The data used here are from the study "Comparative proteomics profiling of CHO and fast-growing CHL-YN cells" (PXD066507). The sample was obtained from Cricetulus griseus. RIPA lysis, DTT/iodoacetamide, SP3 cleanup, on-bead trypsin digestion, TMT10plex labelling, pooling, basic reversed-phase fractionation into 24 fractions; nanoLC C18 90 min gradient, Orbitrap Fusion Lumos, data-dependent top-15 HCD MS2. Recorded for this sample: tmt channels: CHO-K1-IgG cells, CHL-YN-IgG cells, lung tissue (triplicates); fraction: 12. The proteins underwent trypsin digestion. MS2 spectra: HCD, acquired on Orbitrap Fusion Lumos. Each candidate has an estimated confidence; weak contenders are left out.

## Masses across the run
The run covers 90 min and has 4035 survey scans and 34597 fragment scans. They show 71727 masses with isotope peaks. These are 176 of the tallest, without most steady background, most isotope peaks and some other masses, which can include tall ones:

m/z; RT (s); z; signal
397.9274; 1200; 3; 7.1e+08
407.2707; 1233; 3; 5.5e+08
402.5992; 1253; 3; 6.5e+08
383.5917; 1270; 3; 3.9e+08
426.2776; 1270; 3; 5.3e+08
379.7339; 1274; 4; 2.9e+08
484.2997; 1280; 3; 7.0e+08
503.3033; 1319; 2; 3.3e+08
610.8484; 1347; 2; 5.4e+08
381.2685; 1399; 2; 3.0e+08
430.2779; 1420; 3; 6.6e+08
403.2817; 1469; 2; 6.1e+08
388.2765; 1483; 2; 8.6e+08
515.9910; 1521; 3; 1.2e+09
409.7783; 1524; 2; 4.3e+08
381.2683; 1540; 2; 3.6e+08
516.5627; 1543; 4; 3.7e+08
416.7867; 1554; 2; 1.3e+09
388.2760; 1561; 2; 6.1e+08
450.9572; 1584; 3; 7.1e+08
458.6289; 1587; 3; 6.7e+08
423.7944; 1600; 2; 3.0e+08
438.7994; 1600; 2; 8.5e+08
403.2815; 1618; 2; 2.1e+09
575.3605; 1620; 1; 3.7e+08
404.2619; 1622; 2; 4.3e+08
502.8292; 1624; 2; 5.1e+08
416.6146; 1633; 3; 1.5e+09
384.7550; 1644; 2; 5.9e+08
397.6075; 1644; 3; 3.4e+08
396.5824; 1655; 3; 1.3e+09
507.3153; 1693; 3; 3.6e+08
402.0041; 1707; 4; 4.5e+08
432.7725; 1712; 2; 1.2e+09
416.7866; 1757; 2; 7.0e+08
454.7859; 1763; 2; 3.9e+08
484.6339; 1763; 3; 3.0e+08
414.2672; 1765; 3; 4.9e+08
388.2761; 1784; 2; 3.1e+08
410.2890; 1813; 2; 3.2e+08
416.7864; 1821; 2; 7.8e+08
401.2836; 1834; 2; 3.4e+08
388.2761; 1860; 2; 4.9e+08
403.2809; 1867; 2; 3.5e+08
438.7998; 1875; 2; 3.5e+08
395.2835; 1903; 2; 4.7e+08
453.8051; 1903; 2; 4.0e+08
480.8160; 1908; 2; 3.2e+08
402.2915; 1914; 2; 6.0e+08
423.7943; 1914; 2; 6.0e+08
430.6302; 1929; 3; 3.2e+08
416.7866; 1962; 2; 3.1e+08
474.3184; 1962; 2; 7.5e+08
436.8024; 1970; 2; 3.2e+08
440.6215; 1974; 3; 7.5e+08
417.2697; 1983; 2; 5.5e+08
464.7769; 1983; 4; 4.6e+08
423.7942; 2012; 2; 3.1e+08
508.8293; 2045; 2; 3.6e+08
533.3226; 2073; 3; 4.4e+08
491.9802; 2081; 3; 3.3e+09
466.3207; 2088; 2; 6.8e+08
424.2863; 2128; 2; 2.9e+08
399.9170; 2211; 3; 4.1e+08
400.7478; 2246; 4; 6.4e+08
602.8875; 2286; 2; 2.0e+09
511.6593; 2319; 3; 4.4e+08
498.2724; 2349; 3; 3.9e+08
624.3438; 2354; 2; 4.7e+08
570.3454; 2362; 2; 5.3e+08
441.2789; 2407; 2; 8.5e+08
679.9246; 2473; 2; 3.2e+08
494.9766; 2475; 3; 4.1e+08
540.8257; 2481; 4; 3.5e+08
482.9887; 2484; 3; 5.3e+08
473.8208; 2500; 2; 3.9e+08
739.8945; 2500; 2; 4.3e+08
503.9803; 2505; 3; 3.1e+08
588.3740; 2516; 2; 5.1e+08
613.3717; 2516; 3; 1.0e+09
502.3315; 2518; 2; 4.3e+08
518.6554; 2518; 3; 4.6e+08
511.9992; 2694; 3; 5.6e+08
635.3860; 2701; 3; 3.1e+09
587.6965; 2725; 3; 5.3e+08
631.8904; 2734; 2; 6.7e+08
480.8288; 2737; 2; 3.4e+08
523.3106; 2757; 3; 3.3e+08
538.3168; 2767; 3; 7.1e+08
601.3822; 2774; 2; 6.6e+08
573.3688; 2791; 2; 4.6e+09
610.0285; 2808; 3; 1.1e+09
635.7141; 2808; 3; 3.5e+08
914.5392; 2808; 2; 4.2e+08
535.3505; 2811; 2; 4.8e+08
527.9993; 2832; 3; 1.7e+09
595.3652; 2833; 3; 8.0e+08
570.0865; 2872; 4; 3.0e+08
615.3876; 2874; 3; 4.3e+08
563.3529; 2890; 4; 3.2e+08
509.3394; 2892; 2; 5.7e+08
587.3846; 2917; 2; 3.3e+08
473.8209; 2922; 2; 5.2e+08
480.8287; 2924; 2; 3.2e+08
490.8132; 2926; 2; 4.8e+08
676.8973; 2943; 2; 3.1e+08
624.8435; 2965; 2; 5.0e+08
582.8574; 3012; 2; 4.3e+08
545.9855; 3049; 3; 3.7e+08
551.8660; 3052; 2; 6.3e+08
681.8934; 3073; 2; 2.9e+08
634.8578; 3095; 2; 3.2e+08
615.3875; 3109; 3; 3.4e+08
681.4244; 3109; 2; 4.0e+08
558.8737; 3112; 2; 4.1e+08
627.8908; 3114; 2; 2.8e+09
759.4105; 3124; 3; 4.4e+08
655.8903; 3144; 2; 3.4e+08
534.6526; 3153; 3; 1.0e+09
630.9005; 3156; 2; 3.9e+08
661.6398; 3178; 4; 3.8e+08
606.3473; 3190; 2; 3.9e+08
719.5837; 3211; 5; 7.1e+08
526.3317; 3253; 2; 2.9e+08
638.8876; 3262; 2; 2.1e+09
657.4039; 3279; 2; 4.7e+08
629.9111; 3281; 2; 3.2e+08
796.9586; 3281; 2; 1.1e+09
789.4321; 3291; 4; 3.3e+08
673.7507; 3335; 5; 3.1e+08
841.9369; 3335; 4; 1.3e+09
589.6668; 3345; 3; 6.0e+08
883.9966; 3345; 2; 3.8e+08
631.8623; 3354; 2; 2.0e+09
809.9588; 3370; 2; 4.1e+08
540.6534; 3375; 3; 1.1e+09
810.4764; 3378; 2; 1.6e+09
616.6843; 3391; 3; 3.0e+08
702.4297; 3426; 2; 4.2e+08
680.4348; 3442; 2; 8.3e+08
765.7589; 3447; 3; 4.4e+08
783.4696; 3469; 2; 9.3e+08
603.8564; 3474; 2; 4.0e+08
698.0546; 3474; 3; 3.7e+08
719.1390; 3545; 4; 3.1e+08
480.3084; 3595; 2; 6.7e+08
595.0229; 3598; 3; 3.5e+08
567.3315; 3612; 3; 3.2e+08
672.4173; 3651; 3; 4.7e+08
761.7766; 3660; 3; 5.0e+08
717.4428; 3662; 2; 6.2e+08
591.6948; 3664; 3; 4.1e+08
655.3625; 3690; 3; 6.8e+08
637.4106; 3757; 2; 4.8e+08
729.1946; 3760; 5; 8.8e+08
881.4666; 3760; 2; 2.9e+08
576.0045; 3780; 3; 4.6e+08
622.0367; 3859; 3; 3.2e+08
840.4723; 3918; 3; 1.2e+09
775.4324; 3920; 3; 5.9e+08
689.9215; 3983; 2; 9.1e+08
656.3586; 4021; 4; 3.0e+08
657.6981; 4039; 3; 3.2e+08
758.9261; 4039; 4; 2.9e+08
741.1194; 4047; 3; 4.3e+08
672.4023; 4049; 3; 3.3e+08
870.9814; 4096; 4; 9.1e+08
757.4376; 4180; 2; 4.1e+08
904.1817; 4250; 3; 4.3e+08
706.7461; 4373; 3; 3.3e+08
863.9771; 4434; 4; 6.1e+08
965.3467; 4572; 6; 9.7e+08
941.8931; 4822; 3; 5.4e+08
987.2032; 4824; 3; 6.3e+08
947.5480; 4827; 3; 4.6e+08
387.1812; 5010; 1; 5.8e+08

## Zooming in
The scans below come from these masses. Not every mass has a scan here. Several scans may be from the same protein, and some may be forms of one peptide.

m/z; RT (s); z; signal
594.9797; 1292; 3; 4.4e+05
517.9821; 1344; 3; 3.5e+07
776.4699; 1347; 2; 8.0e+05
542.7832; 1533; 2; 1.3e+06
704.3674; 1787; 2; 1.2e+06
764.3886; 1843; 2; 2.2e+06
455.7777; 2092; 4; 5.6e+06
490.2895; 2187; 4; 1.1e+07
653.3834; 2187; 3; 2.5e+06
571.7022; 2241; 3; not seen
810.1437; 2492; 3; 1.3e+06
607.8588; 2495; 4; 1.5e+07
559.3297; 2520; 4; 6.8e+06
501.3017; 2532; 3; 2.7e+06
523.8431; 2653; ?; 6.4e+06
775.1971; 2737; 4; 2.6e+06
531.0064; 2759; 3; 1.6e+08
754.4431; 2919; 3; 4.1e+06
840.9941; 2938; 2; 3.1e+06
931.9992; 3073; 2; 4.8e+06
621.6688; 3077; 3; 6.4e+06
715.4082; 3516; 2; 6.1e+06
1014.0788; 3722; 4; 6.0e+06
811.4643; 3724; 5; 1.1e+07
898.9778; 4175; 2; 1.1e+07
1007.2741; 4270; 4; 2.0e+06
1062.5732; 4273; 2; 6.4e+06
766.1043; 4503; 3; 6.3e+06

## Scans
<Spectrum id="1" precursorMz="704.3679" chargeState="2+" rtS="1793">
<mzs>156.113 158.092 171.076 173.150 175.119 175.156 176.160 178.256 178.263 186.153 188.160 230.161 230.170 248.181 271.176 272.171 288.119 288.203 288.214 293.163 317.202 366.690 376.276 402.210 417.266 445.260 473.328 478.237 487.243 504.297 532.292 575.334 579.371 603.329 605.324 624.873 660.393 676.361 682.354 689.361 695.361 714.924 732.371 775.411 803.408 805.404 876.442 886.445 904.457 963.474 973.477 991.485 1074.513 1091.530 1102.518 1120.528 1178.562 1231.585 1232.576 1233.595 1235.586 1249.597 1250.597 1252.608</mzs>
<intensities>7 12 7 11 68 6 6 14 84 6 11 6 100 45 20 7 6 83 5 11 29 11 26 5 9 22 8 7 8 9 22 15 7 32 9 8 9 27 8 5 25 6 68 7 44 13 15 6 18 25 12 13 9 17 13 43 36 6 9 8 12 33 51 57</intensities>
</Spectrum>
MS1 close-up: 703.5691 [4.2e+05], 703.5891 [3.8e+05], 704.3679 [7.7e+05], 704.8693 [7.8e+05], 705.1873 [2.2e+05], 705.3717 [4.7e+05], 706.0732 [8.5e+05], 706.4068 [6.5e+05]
Possible peptides:
  [TMT6plex]-SQSAEATSELR (0.99)
Source protein: WASH complex subunit 2 (Washc2, Q91Y25)
Interpreted peaks: y1-17 158.092, y1 175.119, cleaved tag 230.170, y2-17 271.176, SAE internal 288.119, y2 288.203, b1 317.202, a2 417.266, b2 445.260, a3 504.297, b3 532.292, a4 575.334, b4 603.329, y5 605.324, y6 676.361, prec-18^2 695.361, b5 732.371, a6 775.411, b6 803.408, y7 805.404, y8 876.442, b7-18 886.445, b7 904.457, y9 963.474, b8-18 973.477, b8 991.485, y10-17 1074.513, y10 1091.530, b9-18 1102.518, b9 1120.528

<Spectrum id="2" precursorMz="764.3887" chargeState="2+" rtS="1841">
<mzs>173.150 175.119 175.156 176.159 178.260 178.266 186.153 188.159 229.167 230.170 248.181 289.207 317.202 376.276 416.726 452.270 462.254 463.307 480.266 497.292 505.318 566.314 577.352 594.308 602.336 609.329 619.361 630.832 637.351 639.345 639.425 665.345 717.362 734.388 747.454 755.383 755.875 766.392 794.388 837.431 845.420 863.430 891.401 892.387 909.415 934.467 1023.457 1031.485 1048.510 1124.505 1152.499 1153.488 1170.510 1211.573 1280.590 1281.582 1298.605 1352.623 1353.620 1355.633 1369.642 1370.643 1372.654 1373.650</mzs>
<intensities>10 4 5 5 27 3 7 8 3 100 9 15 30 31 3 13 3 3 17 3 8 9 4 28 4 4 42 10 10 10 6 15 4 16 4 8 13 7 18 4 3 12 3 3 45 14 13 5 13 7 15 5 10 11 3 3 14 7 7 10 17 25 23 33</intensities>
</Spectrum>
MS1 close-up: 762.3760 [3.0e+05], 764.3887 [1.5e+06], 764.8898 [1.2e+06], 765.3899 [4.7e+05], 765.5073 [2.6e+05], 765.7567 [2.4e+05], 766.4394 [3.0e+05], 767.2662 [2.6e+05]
Possible peptides:
  [TMT6plex]-SYNAEDNEK[TMT6plex] (0.99)
Source protein: CXXC motif containing zinc binding protein (Czib, A0A8C2MA64)
Interpreted peaks: cleaved tag 230.170, a1 289.207, b1 317.202, y1 376.276, a2 452.270, b2-18 462.254, b2 480.266, y2 505.318, a3 566.314, b3 594.308, y3-17 602.336, y3 619.361, a4 637.351, b4 665.345, y4-17 717.362, y4 734.388, prec-18^2 755.383, prec-17^2 755.875, a5 766.392, b5 794.388, y5-18 845.420, y5 863.430, b6-18 891.401, b6-17 892.387, b6 909.415, y6 934.467, b7 1023.457, y7-17 1031.485, y7 1048.510, a8 1124.505, b8 1152.499, y8 1211.573

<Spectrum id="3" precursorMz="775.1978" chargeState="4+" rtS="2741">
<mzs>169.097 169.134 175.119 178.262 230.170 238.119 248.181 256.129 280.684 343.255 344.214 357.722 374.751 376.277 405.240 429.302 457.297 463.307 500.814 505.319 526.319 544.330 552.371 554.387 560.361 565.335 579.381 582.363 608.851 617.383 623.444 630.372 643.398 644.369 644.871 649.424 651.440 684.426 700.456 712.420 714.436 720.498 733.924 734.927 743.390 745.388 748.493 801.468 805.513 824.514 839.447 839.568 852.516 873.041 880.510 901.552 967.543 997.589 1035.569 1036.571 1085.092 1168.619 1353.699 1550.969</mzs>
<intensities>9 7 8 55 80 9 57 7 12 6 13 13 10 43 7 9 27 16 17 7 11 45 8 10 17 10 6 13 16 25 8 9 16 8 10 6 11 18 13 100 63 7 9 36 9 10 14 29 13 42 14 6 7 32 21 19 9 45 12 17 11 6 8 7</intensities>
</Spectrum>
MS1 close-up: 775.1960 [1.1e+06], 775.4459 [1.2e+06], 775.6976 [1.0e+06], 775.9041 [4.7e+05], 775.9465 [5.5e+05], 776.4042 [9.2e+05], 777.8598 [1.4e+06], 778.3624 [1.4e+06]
Possible peptides:
  [TMT6plex]-NLSPAPASSNQGPPPK[TMT6plex]VPVSPGPSK[TMT6plex] (0.99)
Source protein: Endoplasmic reticulum junction formation protein lunapark (Lnpk, A0A9J7JKN5)
Interpreted peaks: PA internal 169.097, cleaved tag 230.170, SPA-18 internal 238.119, SPA internal 256.129, y3^2 280.684, b1 344.214, y5^2 357.722, y1 376.277, a2 429.302, b2 457.297, y2 463.307, b3-18 526.319, b3 544.330, PPK[TMT6plex] internal 552.371, PK[TMT6plex]V internal 554.387, y3 560.361, y13^3 582.363, y4 617.383, PPPK[TMT6plex] internal 649.424, PPK[TMT6plex]V internal 651.440, a5 684.426, b5 712.420, y5 714.436, PPPK[TMT6plex]V internal 748.493, y6 801.468, y12^2 824.514, a7 852.516, y13^2 873.041, b7 880.510, y14^2 901.552, b8 967.543, y8 997.589, b9-18 1036.571, b10 1168.619, b12 1353.699, y11 1550.969

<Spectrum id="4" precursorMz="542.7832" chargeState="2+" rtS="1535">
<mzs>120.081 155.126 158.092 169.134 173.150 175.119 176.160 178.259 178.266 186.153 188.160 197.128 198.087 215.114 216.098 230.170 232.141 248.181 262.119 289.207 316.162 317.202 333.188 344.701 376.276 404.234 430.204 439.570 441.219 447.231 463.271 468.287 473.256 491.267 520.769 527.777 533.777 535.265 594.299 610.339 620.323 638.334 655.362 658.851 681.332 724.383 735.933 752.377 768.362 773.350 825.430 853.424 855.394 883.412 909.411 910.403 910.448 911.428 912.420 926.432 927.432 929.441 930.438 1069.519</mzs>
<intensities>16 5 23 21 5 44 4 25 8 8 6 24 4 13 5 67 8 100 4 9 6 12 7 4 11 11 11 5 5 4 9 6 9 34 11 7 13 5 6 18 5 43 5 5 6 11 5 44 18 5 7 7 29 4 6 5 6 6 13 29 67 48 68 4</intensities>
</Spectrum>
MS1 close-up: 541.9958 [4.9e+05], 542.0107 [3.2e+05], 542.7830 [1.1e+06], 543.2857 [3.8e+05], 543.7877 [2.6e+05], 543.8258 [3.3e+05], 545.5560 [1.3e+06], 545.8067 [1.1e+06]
Possible peptides:
  [TMT6plex]-SSSFNTGR (0.99)
Source protein: GDP-mannose 4,6 dehydratase (GMDS, Q8K3X3)
Interpreted peaks: F immonium 120.081, y1-17 158.092, y1 175.119, y2-17 215.114, cleaved tag 230.170, y2 232.141, a1 289.207, y3-17 316.162, b1 317.202, y3 333.188, b2 404.234, y4-17 430.204, y4 447.231, a3 463.271, b3-18 473.256, b3 491.267, prec-18^2 533.777, y5 594.299, a4 610.339, b4-18 620.323, b4 638.334, y6 681.332, a5 724.383, b5 752.377, y7 768.362, a6 825.430, b6 853.424, b7 910.448

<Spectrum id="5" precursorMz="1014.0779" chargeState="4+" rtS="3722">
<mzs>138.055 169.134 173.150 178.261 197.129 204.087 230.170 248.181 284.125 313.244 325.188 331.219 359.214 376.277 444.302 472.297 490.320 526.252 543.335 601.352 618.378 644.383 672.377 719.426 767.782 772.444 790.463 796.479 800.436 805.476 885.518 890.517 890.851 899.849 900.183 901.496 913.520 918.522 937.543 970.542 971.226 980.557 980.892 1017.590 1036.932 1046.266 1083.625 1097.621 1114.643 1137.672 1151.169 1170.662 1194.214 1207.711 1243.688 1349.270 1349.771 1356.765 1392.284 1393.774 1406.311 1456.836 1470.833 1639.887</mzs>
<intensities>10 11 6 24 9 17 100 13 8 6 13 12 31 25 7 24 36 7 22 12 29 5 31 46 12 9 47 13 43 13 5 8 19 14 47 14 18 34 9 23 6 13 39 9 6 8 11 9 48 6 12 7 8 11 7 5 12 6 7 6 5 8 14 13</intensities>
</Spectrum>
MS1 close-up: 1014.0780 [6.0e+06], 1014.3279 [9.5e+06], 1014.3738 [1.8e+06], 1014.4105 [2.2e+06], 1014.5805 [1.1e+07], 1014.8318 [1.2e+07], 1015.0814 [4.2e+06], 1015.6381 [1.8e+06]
Possible peptides:
  [TMT6plex]-ELAEQLGLSTGEK[TMT6plex]EK[TMT6plex]LPGELEPVQATQNK[TMT6plex] (0.99)
Source protein: Eukaryotic translation initiation factor 3 subunit G (Eif3g, G3H6E1)
Interpreted peaks: PV-28 internal 169.134, PV internal 197.129, cleaved tag 230.170, PGE internal 284.125, PVQ internal 325.188, a1 331.219, b1 359.214, y1 376.277, a2 444.302, b2 472.297, y2 490.320, PGELE internal 526.252, b3 543.335, y3-17 601.352, y3 618.378, a4 644.383, b4 672.377, y4 719.426, b15^3 767.782, a5 772.444, y5 790.463, b5 800.436, b16^3 805.476, b19^3 899.849, y6-17 901.496, b6 913.520, y6 918.522, b20^3 937.543, b7 970.542, b21^3 980.557, b21^3 13C 980.892, y7 1017.590, b8 1083.625, y8-17 1097.621, y8 1114.643, b15^2 1151.169, b9 1170.662, b16^2 1207.711, y9 1243.688, b19^2 1349.270, b19^2 13C 1349.771, y10 1356.765, y13 1639.887

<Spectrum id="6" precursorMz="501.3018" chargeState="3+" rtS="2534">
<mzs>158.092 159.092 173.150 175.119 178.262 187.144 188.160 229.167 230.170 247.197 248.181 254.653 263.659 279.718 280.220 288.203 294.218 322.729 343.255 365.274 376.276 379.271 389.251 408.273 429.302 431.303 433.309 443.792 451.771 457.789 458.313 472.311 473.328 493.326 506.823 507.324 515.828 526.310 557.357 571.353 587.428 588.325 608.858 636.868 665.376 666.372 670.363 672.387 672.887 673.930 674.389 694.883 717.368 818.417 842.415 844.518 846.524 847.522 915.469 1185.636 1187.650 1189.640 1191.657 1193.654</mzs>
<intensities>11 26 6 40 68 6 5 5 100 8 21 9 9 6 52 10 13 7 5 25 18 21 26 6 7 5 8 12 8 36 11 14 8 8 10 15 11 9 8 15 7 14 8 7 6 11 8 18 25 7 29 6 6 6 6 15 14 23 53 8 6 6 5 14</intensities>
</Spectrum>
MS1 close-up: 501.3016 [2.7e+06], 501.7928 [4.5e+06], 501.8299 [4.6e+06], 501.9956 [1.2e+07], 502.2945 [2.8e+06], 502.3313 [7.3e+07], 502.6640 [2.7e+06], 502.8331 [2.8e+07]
Possible peptides:
  [TMT6plex]-K[TMT6plex]PTEVQWR (0.99)
Source protein: Large ribosomal subunit protein uL24m (Mrpl24, G3HG71)
Interpreted peaks: y1-17 158.092, W immonium 159.092, y1 175.119, cleaved tag 230.170, b1^2 294.218, b4^2 457.789, b5^2 507.324, b6^2 571.353, b1 587.428, y4 588.325, y5 717.368, y6 818.417, y7 915.469

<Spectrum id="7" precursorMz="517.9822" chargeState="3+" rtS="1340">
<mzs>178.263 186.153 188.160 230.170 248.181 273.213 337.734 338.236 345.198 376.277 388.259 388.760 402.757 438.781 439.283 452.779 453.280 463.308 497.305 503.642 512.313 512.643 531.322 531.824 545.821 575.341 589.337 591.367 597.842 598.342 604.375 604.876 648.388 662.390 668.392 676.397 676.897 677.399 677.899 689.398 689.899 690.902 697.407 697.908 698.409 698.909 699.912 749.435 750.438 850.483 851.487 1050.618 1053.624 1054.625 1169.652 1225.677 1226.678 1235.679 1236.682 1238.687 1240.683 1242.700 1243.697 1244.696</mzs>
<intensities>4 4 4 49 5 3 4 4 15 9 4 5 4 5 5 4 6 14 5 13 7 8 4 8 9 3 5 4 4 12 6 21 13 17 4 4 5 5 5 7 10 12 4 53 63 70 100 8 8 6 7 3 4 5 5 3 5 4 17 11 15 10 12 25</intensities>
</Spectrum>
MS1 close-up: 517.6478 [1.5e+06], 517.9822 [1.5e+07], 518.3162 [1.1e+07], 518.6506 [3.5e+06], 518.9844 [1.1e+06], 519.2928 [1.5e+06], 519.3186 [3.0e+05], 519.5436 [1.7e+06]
Possible peptides:
  [TMT6plex]-DK[TMT6plex]TTGQSK[TMT6plex] (0.90)
Source protein: Eukaryotic translation initiation factor 3 subunit G (Eif3g, G3H6E1)
Interpreted peaks: cleaved tag 230.170, b1 345.198, y1 376.277, b4^2 452.779, y2 463.308, y3 591.367, y7^2 604.375, y4 648.388, y5 749.435, y6 850.483

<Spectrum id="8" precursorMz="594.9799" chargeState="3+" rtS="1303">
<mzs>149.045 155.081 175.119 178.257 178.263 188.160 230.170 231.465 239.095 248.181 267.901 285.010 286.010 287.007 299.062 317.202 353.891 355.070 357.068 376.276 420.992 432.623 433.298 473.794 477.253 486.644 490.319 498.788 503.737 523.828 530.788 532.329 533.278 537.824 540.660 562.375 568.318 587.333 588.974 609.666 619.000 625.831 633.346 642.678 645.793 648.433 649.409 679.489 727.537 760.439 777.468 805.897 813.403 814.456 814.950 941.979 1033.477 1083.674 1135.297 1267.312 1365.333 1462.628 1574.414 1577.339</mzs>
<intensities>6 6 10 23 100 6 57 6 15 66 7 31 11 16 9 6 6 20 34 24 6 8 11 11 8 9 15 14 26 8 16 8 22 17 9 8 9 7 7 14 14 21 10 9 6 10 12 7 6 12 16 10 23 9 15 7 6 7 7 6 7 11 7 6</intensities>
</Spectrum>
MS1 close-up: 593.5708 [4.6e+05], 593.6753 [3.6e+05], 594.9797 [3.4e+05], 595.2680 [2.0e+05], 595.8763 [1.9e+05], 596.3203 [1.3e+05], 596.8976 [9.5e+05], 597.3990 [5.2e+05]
Possible peptides:
  [TMT6plex]-STDDRSDQSSVK[TMT6plex] (0.99)
Source protein: 3'-5' RNA helicase YTHDC2 (Ythdc2, A0A8C2N055)
Interpreted peaks: cleaved tag 230.170, b1 317.202, y1 376.276, b7^2 503.737, b3 533.278, y3 562.375, y8^2 568.318, prec-18^3 588.974, y9^2 625.831, b10-18^2 645.793, y4 649.409, y5-17 760.439, y5 777.468

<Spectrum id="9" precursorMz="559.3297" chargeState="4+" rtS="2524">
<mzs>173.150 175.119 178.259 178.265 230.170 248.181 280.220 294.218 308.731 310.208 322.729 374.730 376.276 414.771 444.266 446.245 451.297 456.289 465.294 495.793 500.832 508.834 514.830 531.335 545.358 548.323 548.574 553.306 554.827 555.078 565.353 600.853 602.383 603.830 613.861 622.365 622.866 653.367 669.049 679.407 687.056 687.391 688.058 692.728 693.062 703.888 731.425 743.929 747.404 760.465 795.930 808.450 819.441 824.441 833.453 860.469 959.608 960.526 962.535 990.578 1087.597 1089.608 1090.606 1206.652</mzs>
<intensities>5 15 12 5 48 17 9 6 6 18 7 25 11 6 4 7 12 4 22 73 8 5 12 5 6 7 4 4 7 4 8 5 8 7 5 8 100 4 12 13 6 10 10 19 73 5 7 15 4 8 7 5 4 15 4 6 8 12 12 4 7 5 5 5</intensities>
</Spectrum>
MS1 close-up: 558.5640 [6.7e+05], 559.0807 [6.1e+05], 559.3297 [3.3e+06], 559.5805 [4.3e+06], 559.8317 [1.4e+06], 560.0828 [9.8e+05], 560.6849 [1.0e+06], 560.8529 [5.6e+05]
Possible peptides:
  [TMT6plex]-K[TMT6plex]GPSTVTDLEESK[TMT6plex]R (0.99)
Source protein: AP-2 complex subunit alpha (Ap2a2, A0A9J7JKZ4)
Interpreted peaks: y1 175.119, cleaved tag 230.170, b1^2 294.218, y3^2 310.208, b2^2 322.729, y4^2 374.730, b4^2 414.771, b5-18^2 456.289, b5^2 465.294, y6^2 495.793, b6^2 514.830, y7^2 553.306, prec-18^4 554.827, prec-17^4 555.078, b7^2 565.353, y3-17 602.383, y8^2 603.830, b8-18^2 613.861, b8^2 622.866, y9^2 653.367, b9^2 679.407, y10^2 703.888, y4-17 731.425, b10^2 743.929, y11^2 747.404, y12^2 795.930, b11^2 808.450, y13^2 824.441, y5-17 860.469, y6 990.578, y7-18 1087.597, y8 1206.652

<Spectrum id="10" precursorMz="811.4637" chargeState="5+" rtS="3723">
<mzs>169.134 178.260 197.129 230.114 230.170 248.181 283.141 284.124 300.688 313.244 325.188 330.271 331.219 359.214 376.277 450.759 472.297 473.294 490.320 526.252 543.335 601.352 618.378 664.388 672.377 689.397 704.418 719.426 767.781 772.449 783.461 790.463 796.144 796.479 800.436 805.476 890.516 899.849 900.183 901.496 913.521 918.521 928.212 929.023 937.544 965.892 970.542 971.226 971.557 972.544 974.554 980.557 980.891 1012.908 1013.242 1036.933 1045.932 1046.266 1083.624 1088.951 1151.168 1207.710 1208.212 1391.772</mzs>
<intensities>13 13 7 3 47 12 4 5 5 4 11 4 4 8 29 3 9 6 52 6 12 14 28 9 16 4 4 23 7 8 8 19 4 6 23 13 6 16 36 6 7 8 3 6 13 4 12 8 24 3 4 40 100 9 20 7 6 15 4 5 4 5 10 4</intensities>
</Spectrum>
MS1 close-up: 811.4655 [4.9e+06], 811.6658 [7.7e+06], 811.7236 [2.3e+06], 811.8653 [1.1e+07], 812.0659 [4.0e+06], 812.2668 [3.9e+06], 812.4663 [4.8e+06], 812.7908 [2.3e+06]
The same neutral mass as scan 5, at another charge and at about the same time. The peaks in common include scan 5's b20^3, b21^3, y1, y2, y3, y4, y5 and y6.
Possible peptides:
  [TMT6plex]-ELAEQLGLSTGEK[TMT6plex]EK[TMT6plex]LPGELEPVQATQNK[TMT6plex] (0.99)
Source protein: Eukaryotic translation initiation factor 3 subunit G (Eif3g, G3H6E1)
Interpreted peaks: PV-28 internal 169.134, PV internal 197.129, TQ internal 230.114, cleaved tag 230.170, PGE internal 284.124, PVQ internal 325.188, a1 331.219, b1 359.214, y1 376.277, y6-18^2 450.759, b2 472.297, y2-17 473.294, y2 490.320, PGELE internal 526.252, b3 543.335, y3-17 601.352, y3 618.378, b4 672.377, y4 719.426, b15^3 767.781, y5-18 772.449, y5 790.463, b5 800.436, b16^3 805.476, b19^3 899.849, b19^3 13C 900.183, y6-17 901.496, b6 913.521, y6 918.521, b20^3 937.544, b7 970.542, b14^2 972.544, b21^3 980.557, b21^3 13C 980.891, b22^3 1012.908, b22^3 13C 1013.242, b23^3 1045.932, b23^3 13C 1046.266, b8 1083.624, b15^2 1151.168, b16^2 1207.710, b16^2 13C 1208.212

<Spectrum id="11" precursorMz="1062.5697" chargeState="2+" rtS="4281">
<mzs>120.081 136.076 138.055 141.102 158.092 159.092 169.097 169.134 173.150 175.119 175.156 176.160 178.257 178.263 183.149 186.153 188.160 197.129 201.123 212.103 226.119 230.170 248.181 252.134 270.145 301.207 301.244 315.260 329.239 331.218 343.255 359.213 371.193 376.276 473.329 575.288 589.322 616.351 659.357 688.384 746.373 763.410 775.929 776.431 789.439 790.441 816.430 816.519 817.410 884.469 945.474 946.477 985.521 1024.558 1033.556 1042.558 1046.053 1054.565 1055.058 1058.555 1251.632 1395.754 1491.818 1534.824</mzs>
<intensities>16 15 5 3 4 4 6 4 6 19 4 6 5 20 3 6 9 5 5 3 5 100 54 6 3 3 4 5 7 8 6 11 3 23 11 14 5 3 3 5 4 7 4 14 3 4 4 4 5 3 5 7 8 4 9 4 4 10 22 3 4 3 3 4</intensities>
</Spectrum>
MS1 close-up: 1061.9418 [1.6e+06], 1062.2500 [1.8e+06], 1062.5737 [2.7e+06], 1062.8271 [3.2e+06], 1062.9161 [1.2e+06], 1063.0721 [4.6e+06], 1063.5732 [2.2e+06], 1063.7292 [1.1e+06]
Possible peptides:
  [TMT6plex]-ETDLQELFRPFGSISR (0.99)
Source protein: Eukaryotic translation initiation factor 3 subunit G (Eif3g, G3H6E1)
Interpreted peaks: F immonium 120.081, y1-17 158.092, y1 175.119, cleaved tag 230.170, a1 331.218, b1 359.213, b3 575.288, y7 763.410, b5 816.430, b6 945.474, b7 1058.555

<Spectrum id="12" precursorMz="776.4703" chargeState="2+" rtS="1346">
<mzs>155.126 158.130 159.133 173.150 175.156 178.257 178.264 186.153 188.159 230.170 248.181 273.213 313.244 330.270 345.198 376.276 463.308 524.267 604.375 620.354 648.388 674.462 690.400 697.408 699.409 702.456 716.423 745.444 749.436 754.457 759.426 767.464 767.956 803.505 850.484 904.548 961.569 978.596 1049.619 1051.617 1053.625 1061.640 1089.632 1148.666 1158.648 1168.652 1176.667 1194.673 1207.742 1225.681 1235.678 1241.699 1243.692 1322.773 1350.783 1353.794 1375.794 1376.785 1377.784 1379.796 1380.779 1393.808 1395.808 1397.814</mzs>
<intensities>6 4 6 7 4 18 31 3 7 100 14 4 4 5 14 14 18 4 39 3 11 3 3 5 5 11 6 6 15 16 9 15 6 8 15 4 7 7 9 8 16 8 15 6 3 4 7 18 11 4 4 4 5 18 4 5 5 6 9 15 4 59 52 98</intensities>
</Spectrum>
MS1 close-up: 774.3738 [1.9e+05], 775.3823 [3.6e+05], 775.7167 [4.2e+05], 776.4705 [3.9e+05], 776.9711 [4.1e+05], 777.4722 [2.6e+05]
Same neutral mass as scan 7, at another charge and at about the same time. Shared peaks include that scan's b1, y1, y2, y4, y5, y6 and y7^2.
Possible peptides:
  [TMT6plex]-DK[TMT6plex]TTGQSK[TMT6plex] (0.99)
Source protein: Eukaryotic translation initiation factor 3 subunit G (Eif3g, G3H6E1)
Interpreted peaks: cleaved tag 230.170, b1 345.198, y1 376.276, y2 463.308, y7^2 604.375, y4 648.388, a2 674.462, b2 702.456, y5 749.436, prec-18^2 767.464, prec-17^2 767.956, b3 803.505, y6 850.484, b4 904.548, b5 961.569, a6 1061.640, b6 1089.632, a7 1148.666, b7-18 1158.648, b7 1176.667, y7 1207.742

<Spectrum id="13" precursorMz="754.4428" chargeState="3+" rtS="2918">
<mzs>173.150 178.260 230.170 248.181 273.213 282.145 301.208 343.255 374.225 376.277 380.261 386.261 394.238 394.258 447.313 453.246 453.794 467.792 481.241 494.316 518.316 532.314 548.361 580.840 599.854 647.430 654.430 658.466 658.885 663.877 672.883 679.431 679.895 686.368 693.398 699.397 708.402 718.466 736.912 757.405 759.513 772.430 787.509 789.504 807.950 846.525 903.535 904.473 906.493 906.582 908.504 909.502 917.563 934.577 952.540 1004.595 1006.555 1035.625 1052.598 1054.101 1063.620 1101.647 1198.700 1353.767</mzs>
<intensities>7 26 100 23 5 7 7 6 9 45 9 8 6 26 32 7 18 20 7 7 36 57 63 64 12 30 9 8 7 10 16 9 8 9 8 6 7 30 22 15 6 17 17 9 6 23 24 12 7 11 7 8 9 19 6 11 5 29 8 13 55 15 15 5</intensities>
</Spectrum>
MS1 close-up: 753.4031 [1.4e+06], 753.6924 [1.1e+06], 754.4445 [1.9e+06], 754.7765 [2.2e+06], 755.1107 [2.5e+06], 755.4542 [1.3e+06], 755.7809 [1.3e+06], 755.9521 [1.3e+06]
Possible peptides:
  [TMT6plex]-AK[TMT6plex]EFEPPSAGAAVTAK[TMT6plex] (0.99)
Source protein: Endoplasmic reticulum junction formation protein lunapark (Lnpk, A0A9J7JKN5)
Interpreted peaks: cleaved tag 230.170, a1 273.213, PPS internal 282.145, b1 301.208, y1 376.277, b3^2 394.258, y2 447.313, b4^2 467.792, PPSAGA internal 481.241, b5^2 532.314, y3 548.361, b6^2 580.840, y11^2 599.854, y4 647.430, b2 658.466, b8-18^2 663.877, b8^2 672.883, b9-18^2 699.397, b9^2 708.402, y5 718.466, b10^2 736.912, a3 759.513, b11^2 772.430, b3 787.509, y6 789.504, b12^2 807.950, y7 846.525, a4 906.582, y8 917.563, b4 934.577, y9 1004.595, a5 1035.625, b5 1063.620, y10 1101.647, y11 1198.700

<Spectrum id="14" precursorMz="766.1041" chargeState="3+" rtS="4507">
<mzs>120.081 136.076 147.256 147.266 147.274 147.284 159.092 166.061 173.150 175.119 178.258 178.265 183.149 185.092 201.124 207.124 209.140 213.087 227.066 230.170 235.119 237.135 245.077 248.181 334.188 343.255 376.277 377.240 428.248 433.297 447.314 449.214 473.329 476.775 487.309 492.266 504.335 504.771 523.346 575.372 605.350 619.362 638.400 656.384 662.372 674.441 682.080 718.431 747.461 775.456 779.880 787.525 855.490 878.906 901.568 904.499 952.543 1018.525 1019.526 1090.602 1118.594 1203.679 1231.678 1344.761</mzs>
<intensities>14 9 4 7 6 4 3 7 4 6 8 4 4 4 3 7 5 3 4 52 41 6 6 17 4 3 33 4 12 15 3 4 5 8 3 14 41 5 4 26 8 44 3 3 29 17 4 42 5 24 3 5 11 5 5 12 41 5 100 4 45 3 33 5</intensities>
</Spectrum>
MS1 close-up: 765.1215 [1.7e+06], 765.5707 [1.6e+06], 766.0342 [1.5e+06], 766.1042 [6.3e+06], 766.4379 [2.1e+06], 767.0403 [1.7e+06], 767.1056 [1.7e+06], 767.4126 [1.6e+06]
Possible peptides:
  [TMT6plex]-FDLGLEDVLIPHVDAGK[TMT6plex] (0.99)
Source protein: alpha-1,2-Mannosidase (Man1a2, G3H910)
Interpreted peaks: F immonium 120.081, PH-28 internal 207.124, HV-28 internal 209.140, ED-18 internal 227.066, cleaved tag 230.170, PH internal 235.119, HV internal 237.135, ED internal 245.077, PHV internal 334.188, y1 376.277, b1 377.240, y6^2 428.248, y2 433.297, PHVD internal 449.214, y7^2 476.775, y3-17 487.309, b2 492.266, y3 504.335, b3 605.350, y4 619.362, b4 662.372, y5 718.431, a5 747.461, b5 775.456, y6 855.490, b6 904.499, y7 952.543, b7 1019.526, a8 1090.602, b8 1118.594, a9 1203.679, b9 1231.678, b10 1344.761

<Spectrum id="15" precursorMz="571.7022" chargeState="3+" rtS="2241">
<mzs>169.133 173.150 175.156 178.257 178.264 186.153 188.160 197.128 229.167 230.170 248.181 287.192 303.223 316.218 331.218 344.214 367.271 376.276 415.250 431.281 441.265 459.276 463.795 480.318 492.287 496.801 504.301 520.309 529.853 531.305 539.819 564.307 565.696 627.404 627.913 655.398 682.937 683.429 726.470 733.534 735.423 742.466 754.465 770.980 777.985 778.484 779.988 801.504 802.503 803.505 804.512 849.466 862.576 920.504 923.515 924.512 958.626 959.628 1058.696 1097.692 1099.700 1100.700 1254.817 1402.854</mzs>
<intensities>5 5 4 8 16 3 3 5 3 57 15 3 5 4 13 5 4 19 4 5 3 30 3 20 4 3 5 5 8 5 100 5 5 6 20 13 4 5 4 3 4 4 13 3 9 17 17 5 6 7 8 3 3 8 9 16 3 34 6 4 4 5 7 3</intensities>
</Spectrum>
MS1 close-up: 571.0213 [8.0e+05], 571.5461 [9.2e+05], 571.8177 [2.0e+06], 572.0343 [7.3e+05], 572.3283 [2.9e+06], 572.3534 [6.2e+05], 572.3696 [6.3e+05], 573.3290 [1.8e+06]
Possible peptides:
  [TMT6plex]-TQPVVPEK[TMT6plex]K[TMT6plex] (0.99)
Source protein: WASH complex subunit 2 (Washc2, Q91Y25)
Interpreted peaks: cleaved tag 230.170, a1 303.223, b1 331.218, y2^2 367.271, y1 376.276, a2 431.281, b2-18 441.265, b2 459.276, y4^2 480.318, y5^2 529.853, prec-18^3 565.696, a4 627.404, y7^2 627.913, b4 655.398, y8-18^2 682.937, y8-17^2 683.429, a5 726.470, y2 733.534, b5 754.465, y3 862.576, y4 959.628, y5 1058.696, y7 1254.817

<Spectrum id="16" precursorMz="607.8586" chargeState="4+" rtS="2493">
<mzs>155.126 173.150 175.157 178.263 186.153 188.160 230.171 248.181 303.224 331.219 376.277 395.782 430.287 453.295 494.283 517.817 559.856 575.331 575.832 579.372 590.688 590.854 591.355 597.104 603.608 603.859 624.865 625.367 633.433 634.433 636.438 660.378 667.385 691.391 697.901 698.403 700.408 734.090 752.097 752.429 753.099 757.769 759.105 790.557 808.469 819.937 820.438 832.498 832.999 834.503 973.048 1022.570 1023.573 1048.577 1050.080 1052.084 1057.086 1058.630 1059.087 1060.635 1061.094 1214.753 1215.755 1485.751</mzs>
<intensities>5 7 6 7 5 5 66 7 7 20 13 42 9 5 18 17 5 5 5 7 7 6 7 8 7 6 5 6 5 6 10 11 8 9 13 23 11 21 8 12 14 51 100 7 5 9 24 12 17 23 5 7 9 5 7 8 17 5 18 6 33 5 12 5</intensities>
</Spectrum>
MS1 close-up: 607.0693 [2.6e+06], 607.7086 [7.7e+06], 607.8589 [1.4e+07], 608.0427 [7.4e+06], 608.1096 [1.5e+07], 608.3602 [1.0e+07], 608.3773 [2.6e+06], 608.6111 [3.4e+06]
Possible peptides:
  [TMT6plex]-TVTEYK[TMT6plex]VDEDGK[TMT6plex]K[TMT6plex] (0.99)
Source protein: Eukaryotic translation initiation factor 3 subunit G (Eif3g, G3H6E1)
Interpreted peaks: cleaved tag 230.171, a1 303.224, b1 331.219, y1 376.277, y3^2 395.782, b2 430.287, y4^2 453.295, y5^2 517.817, y6^2 575.331, y6^2 13C 575.832, b6^2 590.854, b6^2 13C 591.355, prec-17^4 603.608, prec-17^4 13C 603.859, y7^2 624.865, y7^2 13C 625.367, b4 660.378, b8^2 697.901, y3 790.557, b10^2 819.937

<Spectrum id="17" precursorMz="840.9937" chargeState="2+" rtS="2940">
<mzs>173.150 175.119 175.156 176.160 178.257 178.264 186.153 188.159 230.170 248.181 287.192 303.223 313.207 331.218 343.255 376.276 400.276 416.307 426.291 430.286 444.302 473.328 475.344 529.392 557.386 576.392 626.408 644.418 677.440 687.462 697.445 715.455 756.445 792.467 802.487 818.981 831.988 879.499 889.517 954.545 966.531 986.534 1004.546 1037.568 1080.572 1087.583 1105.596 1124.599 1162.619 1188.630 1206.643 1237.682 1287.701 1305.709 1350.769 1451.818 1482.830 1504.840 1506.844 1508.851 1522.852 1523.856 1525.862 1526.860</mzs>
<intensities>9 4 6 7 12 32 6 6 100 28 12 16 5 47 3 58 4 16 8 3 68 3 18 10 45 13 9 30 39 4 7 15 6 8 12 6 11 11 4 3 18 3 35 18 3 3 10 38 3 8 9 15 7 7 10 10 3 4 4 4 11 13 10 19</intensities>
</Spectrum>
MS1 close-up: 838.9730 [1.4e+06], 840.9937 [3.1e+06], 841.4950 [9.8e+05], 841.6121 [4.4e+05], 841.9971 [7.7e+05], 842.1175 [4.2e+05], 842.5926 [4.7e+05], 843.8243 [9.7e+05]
Possible peptides:
  [TMT6plex]-TLISASSDTTVK[TMT6plex] (0.99)
Source protein: WD repeat-containing protein 48 (H671_4g11824, A0A061I8X4)
Interpreted peaks: cleaved tag 230.170, a1 303.223, b1 331.218, y1 376.276, a2 416.307, b2-18 426.291, b2 444.302, y2 475.344, a3 529.392, b3 557.386, y3 576.392, b4-18 626.408, b4 644.418, y4 677.440, a5 687.462, b5-18 697.445, b5 715.455, y5 792.467, b6 802.487, prec-18^2 831.988, y6 879.499, b7 889.517, y7 966.531, b8-18 986.534, b8 1004.546, y8 1037.568, b9-18 1087.583, b9 1105.596, y9 1124.599, b10-18 1188.630, b10 1206.643, y10 1237.682, b11-18 1287.701, b11 1305.709, y11 1350.769

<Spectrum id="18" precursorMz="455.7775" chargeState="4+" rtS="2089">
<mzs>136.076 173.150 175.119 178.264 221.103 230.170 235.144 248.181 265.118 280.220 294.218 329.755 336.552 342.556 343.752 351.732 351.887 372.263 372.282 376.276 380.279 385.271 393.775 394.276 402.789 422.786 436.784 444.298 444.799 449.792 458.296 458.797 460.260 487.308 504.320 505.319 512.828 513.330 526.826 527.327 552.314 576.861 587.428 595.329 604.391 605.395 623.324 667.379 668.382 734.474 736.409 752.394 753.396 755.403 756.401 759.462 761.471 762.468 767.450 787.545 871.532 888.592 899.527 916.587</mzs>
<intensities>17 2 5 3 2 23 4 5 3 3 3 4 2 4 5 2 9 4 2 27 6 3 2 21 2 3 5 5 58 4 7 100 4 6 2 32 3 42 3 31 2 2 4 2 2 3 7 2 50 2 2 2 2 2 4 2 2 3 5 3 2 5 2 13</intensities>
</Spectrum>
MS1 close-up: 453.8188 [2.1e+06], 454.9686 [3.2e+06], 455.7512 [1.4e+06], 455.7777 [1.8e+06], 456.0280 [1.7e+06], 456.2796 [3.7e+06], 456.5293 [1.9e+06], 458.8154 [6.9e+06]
Possible peptides:
  [TMT6plex]-K[TMT6plex]VTEHVYEK[TMT6plex] (0.99)
Source protein: WD repeat-containing protein 48 (H671_4g11824, A0A061I8X4)
Interpreted peaks: Y immonium 136.076, cleaved tag 230.170, b1^2 294.218, b2^2 343.752, b5^3 351.887, y1 376.276, b3-18^2 385.271, b3^2 394.276, b4-18^2 449.792, b4^2 458.797, y2-18 487.308, y2 505.319, b5^2 527.327, b6^2 576.861, b1 587.428, y3 668.382, y4 767.450, b3 787.545, a4 888.592, b4 916.587

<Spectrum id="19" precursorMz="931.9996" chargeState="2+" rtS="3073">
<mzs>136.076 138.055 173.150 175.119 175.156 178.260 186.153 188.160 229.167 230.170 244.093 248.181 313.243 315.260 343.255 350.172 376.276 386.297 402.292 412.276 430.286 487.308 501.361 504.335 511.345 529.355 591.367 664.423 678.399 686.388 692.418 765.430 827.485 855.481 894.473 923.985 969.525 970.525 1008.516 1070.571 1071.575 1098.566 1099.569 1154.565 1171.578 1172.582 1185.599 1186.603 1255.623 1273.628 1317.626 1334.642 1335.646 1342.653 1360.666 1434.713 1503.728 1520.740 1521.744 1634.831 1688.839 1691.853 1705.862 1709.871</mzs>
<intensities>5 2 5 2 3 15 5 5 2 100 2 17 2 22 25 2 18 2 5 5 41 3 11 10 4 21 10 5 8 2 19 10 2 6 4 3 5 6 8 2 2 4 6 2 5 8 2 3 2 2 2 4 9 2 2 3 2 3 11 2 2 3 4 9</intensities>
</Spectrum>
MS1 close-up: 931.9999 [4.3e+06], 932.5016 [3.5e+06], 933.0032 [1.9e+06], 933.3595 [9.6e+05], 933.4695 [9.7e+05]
Possible peptides:
  [TMT6plex]-ISVYYNESSSQK[TMT6plex] (0.99)
Source protein: Tubulin beta chain (Tubb6, Q4F888)
Interpreted peaks: Y immonium 136.076, cleaved tag 230.170, NE internal 244.093, a1 315.260, b1 343.255, SVY internal 350.172, y1 376.276, a2 402.292, b2-18 412.276, b2 430.286, y2-17 487.308, a3 501.361, y2 504.335, b3-18 511.345, b3 529.355, y3 591.367, a4 664.423, y4 678.399, b4 692.418, y5 765.430, a5 827.485, b5 855.481, y6 894.473, b6 969.525, b6 13C 970.525, y7 1008.516, a7 1070.571, a7 13C 1071.575, b7 1098.566, y8 1171.578, b8 1185.599, b8 13C 1186.603, y9-17 1317.626, y9 1334.642, y11-17 1503.728, y11 1520.740

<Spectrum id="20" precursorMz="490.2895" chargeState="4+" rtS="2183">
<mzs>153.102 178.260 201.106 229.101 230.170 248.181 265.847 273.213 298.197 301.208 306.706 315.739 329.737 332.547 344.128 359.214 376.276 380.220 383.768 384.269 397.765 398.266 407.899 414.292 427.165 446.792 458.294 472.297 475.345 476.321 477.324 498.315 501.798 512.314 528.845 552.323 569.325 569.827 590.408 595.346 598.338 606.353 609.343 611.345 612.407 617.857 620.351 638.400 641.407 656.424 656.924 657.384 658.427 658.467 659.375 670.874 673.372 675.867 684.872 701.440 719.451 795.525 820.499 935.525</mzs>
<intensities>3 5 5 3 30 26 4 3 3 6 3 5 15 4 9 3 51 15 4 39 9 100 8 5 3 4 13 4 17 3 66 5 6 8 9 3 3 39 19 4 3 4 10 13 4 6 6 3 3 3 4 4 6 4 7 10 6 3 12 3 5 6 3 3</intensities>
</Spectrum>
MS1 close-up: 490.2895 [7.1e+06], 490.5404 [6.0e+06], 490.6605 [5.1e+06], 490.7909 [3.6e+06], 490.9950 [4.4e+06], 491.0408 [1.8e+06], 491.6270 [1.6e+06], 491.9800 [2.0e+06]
Possible peptides:
  [TMT6plex]-AK[TMT6plex]HPMDTEITK[TMT6plex] (0.99)
Source protein: AP-2 complex subunit alpha (Ap2a2, A0A9J7JKZ4)
Interpreted peaks: PM-28 internal 201.106, PM internal 229.101, cleaved tag 230.170, b3^3 265.847, a1 273.213, b4^3 298.197, b1 301.208, b2^2 329.737, PMD internal 344.128, y1 376.276, b6^3 380.220, b3^2 398.266, b4^2 446.792, y2 477.324, b5^2 512.314, b6^2 569.827, y3 590.408, b7-18^2 611.345, b7^2 620.351, b2 658.467, b8-18^2 675.867, b8^2 684.872, y4-18 701.440, y4 719.451, b3 795.525, y5 820.499, y6 935.525

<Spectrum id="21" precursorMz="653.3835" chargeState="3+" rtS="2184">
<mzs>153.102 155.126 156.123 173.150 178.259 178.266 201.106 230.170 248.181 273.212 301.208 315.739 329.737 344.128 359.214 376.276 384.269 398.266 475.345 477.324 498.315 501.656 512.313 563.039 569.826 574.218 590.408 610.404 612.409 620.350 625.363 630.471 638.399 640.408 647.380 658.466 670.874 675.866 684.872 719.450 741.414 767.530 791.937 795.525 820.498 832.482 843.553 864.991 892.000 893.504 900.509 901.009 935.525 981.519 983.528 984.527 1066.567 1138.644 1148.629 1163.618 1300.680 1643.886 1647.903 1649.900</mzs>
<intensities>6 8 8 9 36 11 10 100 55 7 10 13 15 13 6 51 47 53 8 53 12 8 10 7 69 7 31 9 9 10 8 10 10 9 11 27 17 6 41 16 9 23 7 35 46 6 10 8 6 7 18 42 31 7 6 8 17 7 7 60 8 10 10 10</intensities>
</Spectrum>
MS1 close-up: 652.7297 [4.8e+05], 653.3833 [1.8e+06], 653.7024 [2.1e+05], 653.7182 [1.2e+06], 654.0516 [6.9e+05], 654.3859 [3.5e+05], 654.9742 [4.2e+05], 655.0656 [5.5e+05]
The same neutral mass as scan 20, at another charge and at about the same time. Shared peaks include scan 20's b7^2, b8^2, y1, y2, y3, y4, y5 and y6.
Possible peptides:
  [TMT6plex]-AK[TMT6plex]HPMDTEITK[TMT6plex] (0.99)
Source protein: AP-2 complex subunit alpha (Ap2a2, A0A9J7JKZ4)
Interpreted peaks: cleaved tag 230.170, a1 273.212, b1 301.208, b2^2 329.737, PMD internal 344.128, y1 376.276, b3^2 398.266, y2 477.324, b5^2 512.313, b6^2 569.826, PMDTE internal 574.218, y3 590.408, b7^2 620.350, a2 630.471, prec-18^3 647.380, b2 658.466, b8-18^2 675.866, b8^2 684.872, y4 719.450, b9^2 741.414, a3 767.530, b10^2 791.937, b3 795.525, y5 820.498, y6 935.525, y7 1066.567, b6 1138.644, y8 1163.618, y9 1300.680

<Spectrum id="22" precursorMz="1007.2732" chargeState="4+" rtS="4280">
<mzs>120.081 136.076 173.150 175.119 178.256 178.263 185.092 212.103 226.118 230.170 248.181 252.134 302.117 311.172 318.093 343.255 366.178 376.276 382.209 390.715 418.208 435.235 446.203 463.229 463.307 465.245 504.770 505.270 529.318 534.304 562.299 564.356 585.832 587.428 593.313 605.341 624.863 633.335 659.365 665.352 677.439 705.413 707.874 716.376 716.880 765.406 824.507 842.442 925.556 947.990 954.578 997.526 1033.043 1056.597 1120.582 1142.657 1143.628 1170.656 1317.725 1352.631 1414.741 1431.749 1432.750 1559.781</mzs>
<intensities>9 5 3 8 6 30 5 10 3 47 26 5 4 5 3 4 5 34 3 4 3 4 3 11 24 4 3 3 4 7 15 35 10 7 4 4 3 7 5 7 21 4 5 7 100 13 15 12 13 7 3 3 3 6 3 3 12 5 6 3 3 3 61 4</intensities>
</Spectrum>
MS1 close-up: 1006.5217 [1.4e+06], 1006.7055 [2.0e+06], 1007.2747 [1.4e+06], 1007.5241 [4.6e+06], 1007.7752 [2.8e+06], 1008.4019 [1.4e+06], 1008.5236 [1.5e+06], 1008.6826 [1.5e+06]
Possible peptides:
  [TMT6plex]-K[TMT6plex]FGYSEFDPPGPNVATTTVSDDVSMTFITSK[TMT6plex] (0.99)
Source protein: Eukaryotic translation initiation factor 3 subunit G (Eif3g, G3H6E1)
Interpreted peaks: F immonium 120.081, Y immonium 136.076, PN internal 212.103, cleaved tag 230.170, PPG internal 252.134, PNV internal 311.172, SDD internal 318.093, PGPN internal 366.178, y1 376.276, PNVA internal 382.209, PPGPN internal 463.229, y2 463.307, PGPNV internal 465.245, PPGPNV internal 562.299, y3 564.356, b6^2 585.832, b1 587.428, b7^2 659.365, y4 677.439, b8-18^2 707.874, b8^2 716.880, b9^2 765.406, y5 824.507, b11^2 842.442, y6 925.556, b13^2 947.990, b4 954.578, b14^2 997.526, b15^2 1033.043, y7 1056.597, a6 1142.657, y8 1143.628, b6 1170.656, b7 1317.725, b8-18 1414.741, b8 1432.750, y12 1559.781

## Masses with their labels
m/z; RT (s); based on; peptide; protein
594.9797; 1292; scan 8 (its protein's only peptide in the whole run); [TMT6plex]-STDDRSDQSSVK[TMT6plex]; Ythdc2 (rests on one peptide)
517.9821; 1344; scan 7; [TMT6plex]-DK[TMT6plex]TTGQSK[TMT6plex]; Eif3g
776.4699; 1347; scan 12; [TMT6plex]-DK[TMT6plex]TTGQSK[TMT6plex]; Eif3g
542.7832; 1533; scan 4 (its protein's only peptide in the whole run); [TMT6plex]-SSSFNTGR; GMDS (rests on one peptide)
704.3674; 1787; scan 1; [TMT6plex]-SQSAEATSELR; Washc2
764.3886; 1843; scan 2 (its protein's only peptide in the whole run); [TMT6plex]-SYNAEDNEK[TMT6plex]; Czib (rests on one peptide)
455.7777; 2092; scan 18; [TMT6plex]-K[TMT6plex]VTEHVYEK[TMT6plex]; WD repeat-containing protein 48 (A0A061I8X4)
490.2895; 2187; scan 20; [TMT6plex]-AK[TMT6plex]HPMDTEITK[TMT6plex]; Ap2a2
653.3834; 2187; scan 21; [TMT6plex]-AK[TMT6plex]HPMDTEITK[TMT6plex]; Ap2a2
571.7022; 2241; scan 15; [TMT6plex]-TQPVVPEK[TMT6plex]K[TMT6plex]; Washc2
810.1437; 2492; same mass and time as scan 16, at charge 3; [TMT6plex]-TVTEYK[TMT6plex]VDEDGK[TMT6plex]K[TMT6plex]; Eif3g
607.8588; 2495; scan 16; [TMT6plex]-TVTEYK[TMT6plex]VDEDGK[TMT6plex]K[TMT6plex]; Eif3g
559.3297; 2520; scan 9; [TMT6plex]-K[TMT6plex]GPSTVTDLEESK[TMT6plex]R; Ap2a2
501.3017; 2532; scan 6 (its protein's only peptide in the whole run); [TMT6plex]-K[TMT6plex]PTEVQWR; Mrpl24 (rests on one peptide)
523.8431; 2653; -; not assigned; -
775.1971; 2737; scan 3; [TMT6plex]-NLSPAPASSNQGPPPK[TMT6plex]VPVSPGPSK[TMT6plex]; Lnpk
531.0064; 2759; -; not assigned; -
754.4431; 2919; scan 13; [TMT6plex]-AK[TMT6plex]EFEPPSAGAAVTAK[TMT6plex]; Lnpk
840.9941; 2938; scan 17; [TMT6plex]-TLISASSDTTVK[TMT6plex]; WD repeat-containing protein 48 (A0A061I8X4)
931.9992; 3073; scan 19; [TMT6plex]-ISVYYNESSSQK[TMT6plex]; Tubb6
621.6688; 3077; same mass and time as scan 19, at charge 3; [TMT6plex]-ISVYYNESSSQK[TMT6plex]; Tubb6
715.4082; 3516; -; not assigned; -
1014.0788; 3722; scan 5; [TMT6plex]-ELAEQLGLSTGEK[TMT6plex]EK[TMT6plex]LPGELEPVQATQNK[TMT6plex]; Eif3g
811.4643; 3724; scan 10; [TMT6plex]-ELAEQLGLSTGEK[TMT6plex]EK[TMT6plex]LPGELEPVQATQNK[TMT6plex]; Eif3g
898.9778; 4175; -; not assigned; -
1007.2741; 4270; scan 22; [TMT6plex]-K[TMT6plex]FGYSEFDPPGPNVATTTVSDDVSMTFITSK[TMT6plex]; Eif3g
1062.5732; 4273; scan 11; [TMT6plex]-ETDLQELFRPFGSISR; Eif3g
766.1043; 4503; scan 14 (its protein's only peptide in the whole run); [TMT6plex]-FDLGLEDVLIPHVDAGK[TMT6plex]; Man1a2 (rests on one peptide)

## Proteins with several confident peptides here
- Scans 1 and 15: 2 peptides of WASH complex subunit 2 (Washc2, Q91Y25). These scans cover residues 869-877 and 1288-1298 of its 1317 residues.
- Scans 3 and 13: 2 peptides of Endoplasmic reticulum junction formation protein lunapark (Lnpk, A0A9J7JKN5). These scans cover residues 146-161 and 175-199 of its 425 residues.
- Scans 5, 7, 10, 11, 12, 16 and 22: 5 peptides of Eukaryotic translation initiation factor 3 subunit G (Eif3g, G3H6E1). These scans cover residues 66-78, 104-134, 181-209, 252-267 and 273-280 of its 320 residues.
- Scans 9, 20 and 21: 2 peptides of AP-2 complex subunit alpha (Ap2a2, A0A9J7JKZ4). These scans cover residues 620-633 and 857-867 of its 939 residues.
- Scans 17 and 18: 2 peptides of WD repeat-containing protein 48 (H671_4g11824, A0A061I8X4). These scans cover residues 40-51 and 520-528 of its 1203 residues.